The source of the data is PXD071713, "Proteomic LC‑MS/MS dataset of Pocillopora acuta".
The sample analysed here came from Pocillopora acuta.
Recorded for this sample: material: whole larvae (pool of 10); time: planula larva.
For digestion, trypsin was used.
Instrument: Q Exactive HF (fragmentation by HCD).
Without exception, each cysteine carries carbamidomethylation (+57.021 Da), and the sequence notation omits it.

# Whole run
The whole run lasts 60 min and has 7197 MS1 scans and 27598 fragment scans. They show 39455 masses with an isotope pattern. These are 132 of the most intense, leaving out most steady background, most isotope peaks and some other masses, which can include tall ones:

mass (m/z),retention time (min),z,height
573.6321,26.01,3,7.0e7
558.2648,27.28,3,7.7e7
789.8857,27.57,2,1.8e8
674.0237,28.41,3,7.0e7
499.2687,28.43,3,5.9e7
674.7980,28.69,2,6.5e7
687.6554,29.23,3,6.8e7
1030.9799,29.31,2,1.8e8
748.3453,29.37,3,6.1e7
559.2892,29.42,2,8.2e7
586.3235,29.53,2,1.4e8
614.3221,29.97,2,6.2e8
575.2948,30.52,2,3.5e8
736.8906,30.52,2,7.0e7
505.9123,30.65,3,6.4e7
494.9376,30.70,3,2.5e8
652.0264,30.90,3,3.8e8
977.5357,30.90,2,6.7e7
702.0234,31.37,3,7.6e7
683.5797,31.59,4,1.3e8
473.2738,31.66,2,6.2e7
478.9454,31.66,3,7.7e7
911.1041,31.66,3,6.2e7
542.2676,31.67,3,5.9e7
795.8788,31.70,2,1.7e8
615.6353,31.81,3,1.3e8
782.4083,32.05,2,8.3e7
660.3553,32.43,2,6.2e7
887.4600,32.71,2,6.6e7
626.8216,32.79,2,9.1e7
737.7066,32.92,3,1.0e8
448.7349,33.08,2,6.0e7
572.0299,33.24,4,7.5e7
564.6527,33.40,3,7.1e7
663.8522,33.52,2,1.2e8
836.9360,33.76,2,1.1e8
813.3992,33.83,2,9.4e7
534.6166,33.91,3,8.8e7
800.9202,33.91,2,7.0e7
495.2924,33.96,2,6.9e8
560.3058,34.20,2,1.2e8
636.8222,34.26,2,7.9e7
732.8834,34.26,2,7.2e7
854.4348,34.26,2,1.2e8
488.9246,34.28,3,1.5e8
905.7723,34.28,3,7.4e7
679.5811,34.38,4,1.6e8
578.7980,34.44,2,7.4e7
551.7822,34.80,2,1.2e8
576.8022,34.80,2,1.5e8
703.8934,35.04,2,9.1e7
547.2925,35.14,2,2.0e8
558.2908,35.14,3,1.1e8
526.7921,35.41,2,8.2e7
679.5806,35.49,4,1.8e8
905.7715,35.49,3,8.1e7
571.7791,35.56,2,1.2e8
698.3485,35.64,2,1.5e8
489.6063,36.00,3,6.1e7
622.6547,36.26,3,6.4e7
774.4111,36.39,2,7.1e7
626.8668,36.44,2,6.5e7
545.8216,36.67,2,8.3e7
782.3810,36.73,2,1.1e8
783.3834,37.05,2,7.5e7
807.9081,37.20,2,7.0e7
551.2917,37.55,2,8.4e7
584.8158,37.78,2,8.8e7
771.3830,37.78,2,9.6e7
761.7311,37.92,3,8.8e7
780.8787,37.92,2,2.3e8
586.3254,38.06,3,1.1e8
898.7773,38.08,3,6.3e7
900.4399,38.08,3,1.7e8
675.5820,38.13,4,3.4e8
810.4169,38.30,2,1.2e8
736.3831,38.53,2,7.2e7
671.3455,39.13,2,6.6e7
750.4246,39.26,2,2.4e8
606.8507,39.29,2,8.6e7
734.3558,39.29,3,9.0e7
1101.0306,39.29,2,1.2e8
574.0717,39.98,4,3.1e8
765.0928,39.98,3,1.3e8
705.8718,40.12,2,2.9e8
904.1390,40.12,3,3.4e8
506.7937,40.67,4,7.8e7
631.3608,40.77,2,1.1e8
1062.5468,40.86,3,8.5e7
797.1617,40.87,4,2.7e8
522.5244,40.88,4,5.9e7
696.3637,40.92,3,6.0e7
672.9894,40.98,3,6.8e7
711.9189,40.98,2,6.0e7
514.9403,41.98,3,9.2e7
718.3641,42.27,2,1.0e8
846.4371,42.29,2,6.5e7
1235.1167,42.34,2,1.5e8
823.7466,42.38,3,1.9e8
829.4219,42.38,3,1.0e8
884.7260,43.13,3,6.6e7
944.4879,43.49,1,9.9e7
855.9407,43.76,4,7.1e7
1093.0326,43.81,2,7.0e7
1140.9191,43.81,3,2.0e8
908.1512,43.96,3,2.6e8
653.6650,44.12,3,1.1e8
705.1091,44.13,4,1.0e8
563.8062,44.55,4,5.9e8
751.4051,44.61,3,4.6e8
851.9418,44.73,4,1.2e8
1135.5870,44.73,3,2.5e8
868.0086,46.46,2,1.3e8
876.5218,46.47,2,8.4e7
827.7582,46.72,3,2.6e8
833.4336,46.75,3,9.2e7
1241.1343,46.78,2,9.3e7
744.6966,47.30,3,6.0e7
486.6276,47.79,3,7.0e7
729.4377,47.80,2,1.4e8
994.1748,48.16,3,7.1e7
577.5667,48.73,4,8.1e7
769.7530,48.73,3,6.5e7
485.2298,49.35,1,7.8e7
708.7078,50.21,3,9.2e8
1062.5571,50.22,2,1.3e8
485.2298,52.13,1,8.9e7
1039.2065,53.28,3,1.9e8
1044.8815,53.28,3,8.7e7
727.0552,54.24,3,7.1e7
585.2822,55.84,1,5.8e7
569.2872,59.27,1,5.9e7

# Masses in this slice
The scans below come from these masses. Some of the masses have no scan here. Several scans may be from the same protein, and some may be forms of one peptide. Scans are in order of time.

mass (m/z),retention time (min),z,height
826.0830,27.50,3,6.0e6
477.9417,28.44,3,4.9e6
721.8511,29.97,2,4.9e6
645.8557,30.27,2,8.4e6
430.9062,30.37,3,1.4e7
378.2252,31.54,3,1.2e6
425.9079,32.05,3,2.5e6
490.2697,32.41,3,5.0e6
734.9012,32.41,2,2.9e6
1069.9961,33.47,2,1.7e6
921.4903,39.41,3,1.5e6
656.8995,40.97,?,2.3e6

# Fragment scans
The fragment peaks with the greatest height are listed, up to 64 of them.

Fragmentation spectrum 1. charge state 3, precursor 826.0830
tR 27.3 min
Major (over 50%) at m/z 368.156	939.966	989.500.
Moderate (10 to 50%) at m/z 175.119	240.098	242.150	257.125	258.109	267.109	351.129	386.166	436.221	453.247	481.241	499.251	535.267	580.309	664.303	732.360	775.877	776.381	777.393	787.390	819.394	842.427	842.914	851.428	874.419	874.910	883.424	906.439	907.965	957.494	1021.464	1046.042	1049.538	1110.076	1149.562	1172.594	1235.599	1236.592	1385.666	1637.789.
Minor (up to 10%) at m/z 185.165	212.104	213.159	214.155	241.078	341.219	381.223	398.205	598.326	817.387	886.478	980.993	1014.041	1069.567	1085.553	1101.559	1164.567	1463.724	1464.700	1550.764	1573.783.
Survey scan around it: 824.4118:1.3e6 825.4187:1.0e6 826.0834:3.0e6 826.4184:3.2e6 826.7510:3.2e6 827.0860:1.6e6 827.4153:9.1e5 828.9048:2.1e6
Best match: EQQIVIQSSGGLSKDEIENM[Oxidation]VR
Match probability: 99%
Identified fragments: 368.16 -> b3-H2O, 939.97 -> y17^2, 989.50 -> y18^2, 240.10 -> b2-H2O, 481.24 -> b4-H2O, 819.39 -> y15^2, 874.91 -> y16-NH3^2, 883.42 -> y16^2, 907.97 -> y17-CH4SO^2, 1236.59 -> y10, 386.17 -> b3, 1046.04 -> y19^2, 258.11 -> b2, 1021.46 -> y8, 580.31 -> b5-H2O, 242.15 -> internal QI, 1149.56 -> y9, 787.39 -> y15-CH4SO^2, 1110.08 -> y20^2, 851.43 -> y16-CH4SO^2, 175.12 -> y1, 906.44 -> y7, 777.39 -> y6, 499.25 -> b4, 664.30 -> y5, 732.36 -> y13^2, 776.38 -> y14^2 13C, 257.13 -> internal QQ, 535.27 -> y4, 1172.59 -> y10-CH4SO, 874.42 -> y16-H2O^2, 1637.79 -> y15, 775.88 -> y14^2, 341.22 -> internal QIV, 1101.56 -> y20-NH3^2, 213.16 -> internal IV, 214.16 -> internal QI-CO, 1014.04 -> y19-CH4SO^2, 980.99 -> y18-NH3^2, 185.17 -> internal IV-CO, 1463.72 -> y13, 1573.78 -> y15-CH4SO, 598.33 -> b5, 1085.55 -> y9-CH4SO, 1550.76 -> y14

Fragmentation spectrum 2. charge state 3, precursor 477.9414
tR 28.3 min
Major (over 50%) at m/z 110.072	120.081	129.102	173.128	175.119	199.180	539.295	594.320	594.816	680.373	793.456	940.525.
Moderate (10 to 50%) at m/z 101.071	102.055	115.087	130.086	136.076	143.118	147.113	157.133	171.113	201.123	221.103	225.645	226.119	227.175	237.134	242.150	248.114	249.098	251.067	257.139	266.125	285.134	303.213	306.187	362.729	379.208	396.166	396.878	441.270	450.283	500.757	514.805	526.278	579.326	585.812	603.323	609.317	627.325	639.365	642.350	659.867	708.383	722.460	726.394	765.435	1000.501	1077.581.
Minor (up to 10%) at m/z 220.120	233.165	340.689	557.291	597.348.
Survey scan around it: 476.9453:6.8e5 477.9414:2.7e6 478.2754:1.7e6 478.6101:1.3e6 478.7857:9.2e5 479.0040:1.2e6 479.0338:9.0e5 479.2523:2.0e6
Best match: LLQHFITEFKR
Match probability: 99%
Identified fragments: 680.37 -> y5, 199.18 -> a2, 120.08 -> Imm-F, 940.53 -> y7, 539.30 -> y8^2, 594.82 -> y9-NH3^2, 110.07 -> Imm-H, 793.46 -> y6, 175.12 -> y1, 594.32 -> y9-H2O^2, 102.06 -> Imm-E, 450.28 -> y3, 579.33 -> y4, 659.87 -> y10^2, 227.18 -> b2, 285.13 -> internal HF, 639.37 -> b5, 101.07 -> Imm-Q, 1077.58 -> y8, 379.21 -> internal LQH, 225.65 -> y3^2, 303.21 -> y2, 603.32 -> y9^2, 526.28 -> internal LQHF, 266.13 -> internal QH, 242.15 -> internal LQ, 257.14 -> internal HF-CO, 340.69 -> y5^2

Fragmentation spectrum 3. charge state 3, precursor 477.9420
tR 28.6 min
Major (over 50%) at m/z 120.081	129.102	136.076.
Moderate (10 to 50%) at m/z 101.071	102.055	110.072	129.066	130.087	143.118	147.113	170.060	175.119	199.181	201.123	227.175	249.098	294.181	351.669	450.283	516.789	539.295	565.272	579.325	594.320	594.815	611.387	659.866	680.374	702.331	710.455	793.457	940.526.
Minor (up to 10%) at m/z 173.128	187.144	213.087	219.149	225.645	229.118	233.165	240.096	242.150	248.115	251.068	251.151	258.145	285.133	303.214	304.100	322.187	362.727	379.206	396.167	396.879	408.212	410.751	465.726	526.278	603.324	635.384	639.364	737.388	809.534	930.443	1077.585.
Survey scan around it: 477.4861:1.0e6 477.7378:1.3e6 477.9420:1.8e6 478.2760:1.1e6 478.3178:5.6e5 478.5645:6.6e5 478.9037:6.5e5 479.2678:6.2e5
The same precursor as scan 2 and at about the same time. The peaks in common include that scan's y4, y5, y6, y7, y8, y8^2, y9^2 and y10^2.
Best match: LLQHFITEFKR
Match probability: 99%
Identified fragments: 120.08 -> Imm-F, 110.07 -> Imm-H, 199.18 -> a2, 680.37 -> y5, 175.12 -> y1, 940.53 -> y7, 539.30 -> y8^2, 594.82 -> y9-NH3^2, 594.32 -> y9-H2O^2, 793.46 -> y6, 102.06 -> Imm-E, 450.28 -> y3, 579.33 -> y4, 659.87 -> y10^2, 101.07 -> Imm-Q, 227.18 -> b2, 1077.59 -> y8, 285.13 -> internal HF, 379.21 -> internal LQH, 639.36 -> b5, 225.65 -> y3^2, 603.32 -> y9^2, 303.21 -> y2, 526.28 -> internal LQHF, 242.15 -> internal LQ

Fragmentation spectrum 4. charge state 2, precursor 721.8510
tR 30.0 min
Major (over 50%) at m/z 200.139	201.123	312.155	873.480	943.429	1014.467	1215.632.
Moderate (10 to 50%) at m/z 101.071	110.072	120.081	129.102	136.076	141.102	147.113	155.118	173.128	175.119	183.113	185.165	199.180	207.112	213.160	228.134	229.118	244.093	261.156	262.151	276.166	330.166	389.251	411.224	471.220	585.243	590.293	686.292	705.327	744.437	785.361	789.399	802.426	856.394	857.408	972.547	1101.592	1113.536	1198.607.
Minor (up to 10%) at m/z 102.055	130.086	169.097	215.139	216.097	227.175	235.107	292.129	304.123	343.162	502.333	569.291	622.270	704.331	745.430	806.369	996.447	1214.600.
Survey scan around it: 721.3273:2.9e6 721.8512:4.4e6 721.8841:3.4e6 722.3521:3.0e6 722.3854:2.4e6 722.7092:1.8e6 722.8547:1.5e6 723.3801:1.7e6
Best match: DLTVASAVTSCYR
Match probability: 99%
Identified fragments: 1014.47 -> y9, 943.43 -> y8, 312.16 -> b3-H2O, 201.12 -> a2, 229.12 -> b2, 785.36 -> y6, 136.08 -> Imm-Y, 686.29 -> y5, 330.17 -> b3, 856.39 -> y7, 411.22 -> b4-H2O, 175.12 -> y1, 1113.54 -> y10, 585.24 -> y4, 996.45 -> y9-H2O, 215.14 -> internal LT, 569.29 -> b6-H2O
Likely also present: NINEVENQILTR, charge 2, m/z 721.88; its peaks: 228.13 -> b2, 276.17 -> y2, 389.25 -> y3, 471.22 -> b4, 502.33 -> y4, 744.44 -> y6, 873.48 -> y7, 972.55 -> y8, 1101.59 -> y9, 1215.63 -> y10

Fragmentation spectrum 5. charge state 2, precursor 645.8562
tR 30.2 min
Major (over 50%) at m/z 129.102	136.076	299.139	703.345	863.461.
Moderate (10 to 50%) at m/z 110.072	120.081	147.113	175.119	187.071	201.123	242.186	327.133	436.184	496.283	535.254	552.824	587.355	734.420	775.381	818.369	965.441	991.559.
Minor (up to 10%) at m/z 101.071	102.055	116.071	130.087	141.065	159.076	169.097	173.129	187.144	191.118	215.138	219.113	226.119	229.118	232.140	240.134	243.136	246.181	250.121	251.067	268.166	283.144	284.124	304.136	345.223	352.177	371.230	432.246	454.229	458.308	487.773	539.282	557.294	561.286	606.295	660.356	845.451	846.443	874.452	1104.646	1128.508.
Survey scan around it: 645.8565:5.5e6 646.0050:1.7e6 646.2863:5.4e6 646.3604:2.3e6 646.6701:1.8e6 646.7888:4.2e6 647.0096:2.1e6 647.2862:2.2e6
Best match: GELKEFEIIGR
Match probability: 99%
Identified fragments: 863.46 -> y7, 734.42 -> y6, 120.08 -> Imm-F, 991.56 -> y8, 496.28 -> y8^2, 187.07 -> b2, 587.36 -> y5, 552.82 -> y9^2, 175.12 -> y1, 159.08 -> a2, 458.31 -> y4, 232.14 -> y2, 845.45 -> y7-H2O, 345.22 -> y3, 102.06 -> Imm-E, 1104.65 -> y9, 557.29 -> b5, 487.77 -> y8-NH3^2, 539.28 -> b5-H2O, 371.23 -> internal ELK, 846.44 -> y7-NH3

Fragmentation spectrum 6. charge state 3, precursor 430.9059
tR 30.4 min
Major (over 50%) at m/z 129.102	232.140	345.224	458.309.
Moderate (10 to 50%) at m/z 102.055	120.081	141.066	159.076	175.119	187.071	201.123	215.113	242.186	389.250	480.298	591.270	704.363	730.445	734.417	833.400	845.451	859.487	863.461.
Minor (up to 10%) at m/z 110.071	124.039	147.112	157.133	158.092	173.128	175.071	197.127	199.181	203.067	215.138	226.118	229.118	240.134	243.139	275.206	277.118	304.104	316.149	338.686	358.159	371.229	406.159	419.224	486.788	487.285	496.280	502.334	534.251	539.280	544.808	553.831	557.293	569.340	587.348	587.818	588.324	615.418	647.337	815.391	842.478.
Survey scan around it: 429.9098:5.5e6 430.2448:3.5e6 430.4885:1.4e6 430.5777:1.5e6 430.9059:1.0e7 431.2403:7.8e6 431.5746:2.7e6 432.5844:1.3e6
The same neutral mass as scan 5, in a different charge state and at about the same time. The peaks in common include that scan's y1, y2, y3, y4, y5, y6, y7 and y8^2.
Best match: GELKEFEIIGR
Match probability: 99%
Identified fragments: 345.22 -> y3, 232.14 -> y2, 458.31 -> y4, 102.06 -> Imm-E, 120.08 -> Imm-F, 159.08 -> a2, 175.12 -> y1, 187.07 -> b2, 863.46 -> y7, 833.40 -> b7, 734.42 -> y6, 215.11 -> y2-NH3, 704.36 -> b6, 242.19 -> internal LK, 845.45 -> y7-H2O, 587.35 -> y5, 557.29 -> b5, 539.28 -> b5-H2O, 496.28 -> y8^2, 371.23 -> internal ELK, 158.09 -> y1-NH3, 406.16 -> internal EFE, 277.12 -> internal EF, 569.34 -> y5-H2O, 815.39 -> b7-H2O
Likely also present: LSDLEDLINKK, charge 3, m/z 429.91; its peaks: 147.11 -> y1, 201.12 -> b2, 275.21 -> y2, 316.15 -> b3, 389.25 -> y3, 502.33 -> y4, 615.42 -> y5, 730.45 -> y6, 859.49 -> y7

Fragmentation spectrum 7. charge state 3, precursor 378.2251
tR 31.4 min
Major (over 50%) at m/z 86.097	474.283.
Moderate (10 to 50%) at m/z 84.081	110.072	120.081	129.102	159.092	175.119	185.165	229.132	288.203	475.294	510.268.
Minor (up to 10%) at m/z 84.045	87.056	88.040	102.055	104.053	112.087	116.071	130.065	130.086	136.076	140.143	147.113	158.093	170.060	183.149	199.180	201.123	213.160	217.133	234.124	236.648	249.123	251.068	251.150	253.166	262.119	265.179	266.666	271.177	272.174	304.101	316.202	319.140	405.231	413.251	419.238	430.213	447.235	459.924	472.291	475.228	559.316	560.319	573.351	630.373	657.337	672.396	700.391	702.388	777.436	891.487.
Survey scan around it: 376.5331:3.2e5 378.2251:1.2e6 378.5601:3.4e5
Best match: IKNFGVWLR
Match probability: 99%
Identified fragments: 86.10 -> Imm-L/I, 474.28 -> y3, 120.08 -> Imm-F, 84.08 -> Imm-K-NH3, 175.12 -> y1, 229.13 -> y3-NH3^2, 288.20 -> y2, 159.09 -> Imm-W, 560.32 -> b5, 573.35 -> y4, 891.49 -> y7, 630.37 -> y5, 158.09 -> y1-NH3, 319.14 -> internal NFG, 777.44 -> y6, 447.24 -> internal KNFG, 262.12 -> internal NF, 271.18 -> y2-NH3, 87.06 -> Imm-N, 234.12 -> internal NF-CO, 112.09 -> Imm-R-NH3

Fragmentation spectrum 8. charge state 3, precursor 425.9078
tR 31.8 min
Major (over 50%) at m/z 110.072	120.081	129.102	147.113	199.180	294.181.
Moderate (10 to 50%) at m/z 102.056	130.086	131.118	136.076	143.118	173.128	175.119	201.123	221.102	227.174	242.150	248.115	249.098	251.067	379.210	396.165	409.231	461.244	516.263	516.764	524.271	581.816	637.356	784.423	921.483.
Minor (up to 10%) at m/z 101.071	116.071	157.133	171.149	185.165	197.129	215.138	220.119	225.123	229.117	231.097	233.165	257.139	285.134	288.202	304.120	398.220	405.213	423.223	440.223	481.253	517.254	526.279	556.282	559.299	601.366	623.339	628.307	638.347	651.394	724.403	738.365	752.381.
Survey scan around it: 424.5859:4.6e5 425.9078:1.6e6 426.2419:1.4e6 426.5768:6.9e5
Compared with scan 2, this peptide measures about 156.10 Da lighter. The peaks in common include scan 2's b2. Shifted by that mass: that scan's y2 to 147.11 (y1 here), y3 to 294.18 (y2 here), y4 to 423.22 (y3 here), y5 to 524.27 (y4 here), y6 to 637.36 (y5 here).
Best match: LLQHFITEFK
Match probability: 99%
Identified fragments: 120.08 -> Imm-F, 129.10 -> y1-H2O, 199.18 -> a2, 294.18 -> y2, 110.07 -> Imm-H, 147.11 -> y1, 130.09 -> y1-NH3, 784.42 -> y6, 461.24 -> y7^2, 524.27 -> y4, 516.76 -> y8-NH3^2, 921.48 -> y7, 516.26 -> y8-H2O^2, 637.36 -> y5, 102.06 -> Imm-E, 379.21 -> internal LQH, 581.82 -> y9^2, 227.17 -> b2, 242.15 -> internal LQ, 197.13 -> internal IT-H2O, 101.07 -> Imm-Q, 526.28 -> internal LQHF, 285.13 -> internal HF, 215.14 -> internal IT, 257.14 -> internal HF-CO, 231.10 -> internal TE, 405.21 -> y3-H2O, 398.22 -> internal HFI, 423.22 -> y3

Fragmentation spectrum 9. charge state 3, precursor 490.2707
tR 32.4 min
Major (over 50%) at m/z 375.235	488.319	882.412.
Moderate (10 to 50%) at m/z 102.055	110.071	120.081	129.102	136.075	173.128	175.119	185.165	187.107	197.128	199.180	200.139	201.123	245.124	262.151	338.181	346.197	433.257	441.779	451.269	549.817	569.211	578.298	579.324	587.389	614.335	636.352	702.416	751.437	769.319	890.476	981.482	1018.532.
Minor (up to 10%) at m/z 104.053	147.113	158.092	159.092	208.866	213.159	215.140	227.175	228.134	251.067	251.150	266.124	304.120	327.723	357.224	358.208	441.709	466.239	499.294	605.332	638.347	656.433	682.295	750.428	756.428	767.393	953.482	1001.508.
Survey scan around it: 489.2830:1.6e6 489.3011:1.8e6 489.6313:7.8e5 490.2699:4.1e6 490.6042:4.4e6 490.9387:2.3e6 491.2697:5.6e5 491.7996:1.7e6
Best match: LSIHQGMDVILSR
Match probability: 99%
Identified fragments: 375.24 -> y3, 488.32 -> y4, 882.41 -> b8, 175.12 -> y1, 110.07 -> Imm-H, 262.15 -> y2, 702.42 -> y6, 587.39 -> y5, 173.13 -> a2, 981.48 -> b9, 578.30 -> y10^2, 185.17 -> internal VI-CO, 201.12 -> b2, 890.48 -> y8, 199.18 -> internal IL-CO, 1018.53 -> y9, 579.32 -> b5, 636.35 -> b6, 245.12 -> y2-NH3, 451.27 -> b4, 338.18 -> internal SIH, 433.26 -> b4-H2O, 441.71 -> b8^2, 266.12 -> internal HQ, 251.15 -> internal IH, 104.05 -> Imm-M, 357.22 -> y3-H2O, 227.18 -> internal IL, 767.39 -> b7, 1001.51 -> y9-NH3, 158.09 -> y1-NH3, 466.24 -> internal SIHQ, 358.21 -> y3-NH3, 953.48 -> a9, 213.16 -> internal VI

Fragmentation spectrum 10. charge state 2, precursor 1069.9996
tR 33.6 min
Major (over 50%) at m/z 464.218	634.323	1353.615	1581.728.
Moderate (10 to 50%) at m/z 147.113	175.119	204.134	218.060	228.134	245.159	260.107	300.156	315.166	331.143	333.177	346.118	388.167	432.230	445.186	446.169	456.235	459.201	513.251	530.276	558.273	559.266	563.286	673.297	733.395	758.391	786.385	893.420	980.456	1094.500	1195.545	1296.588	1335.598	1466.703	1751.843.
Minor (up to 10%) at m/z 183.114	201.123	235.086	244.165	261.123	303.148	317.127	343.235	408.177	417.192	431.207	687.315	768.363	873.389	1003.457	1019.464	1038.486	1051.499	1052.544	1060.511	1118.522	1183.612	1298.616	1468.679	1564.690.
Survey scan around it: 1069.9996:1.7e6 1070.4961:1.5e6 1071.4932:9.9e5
Best match: GAVCGIDLGTTNSCVAVMEGK
Match probability: 99%
Identified fragments: 1353.62 -> y13, 464.22 -> y4, 634.32 -> y6, 1581.73 -> y15, 446.17 -> internal CGID, 204.13 -> y2, 563.29 -> y5, 1466.70 -> y14, 1195.55 -> y11, 530.28 -> a6, 1296.59 -> y12, 331.14 -> internal AVC, 333.18 -> y3, 1094.50 -> y10, 228.13 -> b3, 1751.84 -> y17, 980.46 -> y9, 558.27 -> b6, 673.30 -> b7, 733.40 -> y7, 445.19 -> b5, 315.17 -> y3-H2O, 218.06 -> internal CG, 893.42 -> y8, 786.39 -> b8, 1335.60 -> y13-H2O, 147.11 -> y1, 388.17 -> b4, 260.11 -> internal VC, 758.39 -> a8, 768.36 -> b8-H2O, 417.19 -> a5, 317.13 -> internal VCG, 1564.69 -> y15-NH3

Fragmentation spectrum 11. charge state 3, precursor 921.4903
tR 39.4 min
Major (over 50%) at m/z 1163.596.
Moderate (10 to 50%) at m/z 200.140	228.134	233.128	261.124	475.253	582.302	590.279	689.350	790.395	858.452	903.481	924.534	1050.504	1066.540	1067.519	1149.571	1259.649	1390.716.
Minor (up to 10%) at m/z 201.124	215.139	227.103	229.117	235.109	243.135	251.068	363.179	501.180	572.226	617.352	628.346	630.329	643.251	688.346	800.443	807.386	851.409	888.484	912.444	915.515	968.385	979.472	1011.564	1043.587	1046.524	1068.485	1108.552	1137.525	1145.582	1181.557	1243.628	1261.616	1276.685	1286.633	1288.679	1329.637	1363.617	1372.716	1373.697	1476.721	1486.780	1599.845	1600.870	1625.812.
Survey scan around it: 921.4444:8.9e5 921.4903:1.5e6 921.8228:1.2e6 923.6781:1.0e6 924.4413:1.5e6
Best match: AKIELSSSVQTDINLPYITVDSSGPK
Match probability: 99%
Identified fragments: 1163.60 -> y11, 790.40 -> y8, 903.48 -> y9, 1066.54 -> y10, 582.30 -> y11^2, 261.12 -> internal PY, 1259.65 -> b12, 689.35 -> y7, 228.13 -> internal VQ, 1390.72 -> y13, 233.13 -> internal PY-CO, 590.28 -> y6, 200.14 -> b2, 475.25 -> y5, 800.44 -> b15^2, 915.52 -> b9, 1599.85 -> b15, 1486.78 -> b14, 1043.59 -> b10, 201.12 -> internal LS, 1373.70 -> y13-NH3, 630.33 -> b12^2, 1276.69 -> y12, 243.14 -> internal IE, 1145.58 -> y11-H2O, 215.14 -> internal IT, 229.12 -> internal DI

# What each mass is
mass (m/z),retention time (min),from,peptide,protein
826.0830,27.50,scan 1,EQQIVIQSSGGLSKDEIENM[Oxidation]VR,"Stress-70 protein, mitochondrial (A0AAU9X7J9)"
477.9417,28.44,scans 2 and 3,LLQHFITEFKR,"Stress-70 protein, mitochondrial (A0AAU9X7J9)"
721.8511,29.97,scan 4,DLTVASAVTSCYR,60S ribosomal protein L18a (A0A3M6V089)
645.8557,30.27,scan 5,GELKEFEIIGR,60S ribosomal protein L18a (A0A3M6V089)
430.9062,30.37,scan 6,GELKEFEIIGR,60S ribosomal protein L18a (A0A3M6V089)
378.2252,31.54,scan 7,IKNFGVWLR,60S ribosomal protein L18a (A0A3M6V089)
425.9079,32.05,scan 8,LLQHFITEFK,"Stress-70 protein, mitochondrial (A0AAU9X7J9)"
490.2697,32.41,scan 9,LSIHQGMDVILSR,Fascin (A0A3M6U3G6)
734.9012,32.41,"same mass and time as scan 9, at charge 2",LSIHQGMDVILSR,Fascin (A0A3M6U3G6)
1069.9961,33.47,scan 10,GAVCGIDLGTTNSCVAVMEGK,"Stress-70 protein, mitochondrial (A0AAU9X7J9)"
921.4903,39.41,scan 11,AKIELSSSVQTDINLPYITVDSSGPK,"Stress-70 protein, mitochondrial (A0AAU9X7J9)"
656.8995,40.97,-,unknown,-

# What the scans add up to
- Scans 1, 2, 3, 8, 10 and 11: 5 peptides of Stress-70 protein, mitochondrial (PMEA_00018908, A0AAU9X7J9, Pocillopora meandrina). These scans cover residues 60-80, 289-299, 322-347 and 549-570 of its 692 residues.
- Scans 4, 5, 6 and 7: 3 peptides of 60S ribosomal protein L18a (pdam_00014008, A0A3M6V089, Pocillopora damicornis). These scans cover residues 5-15, 75-83 and 99-111 of its 176 residues.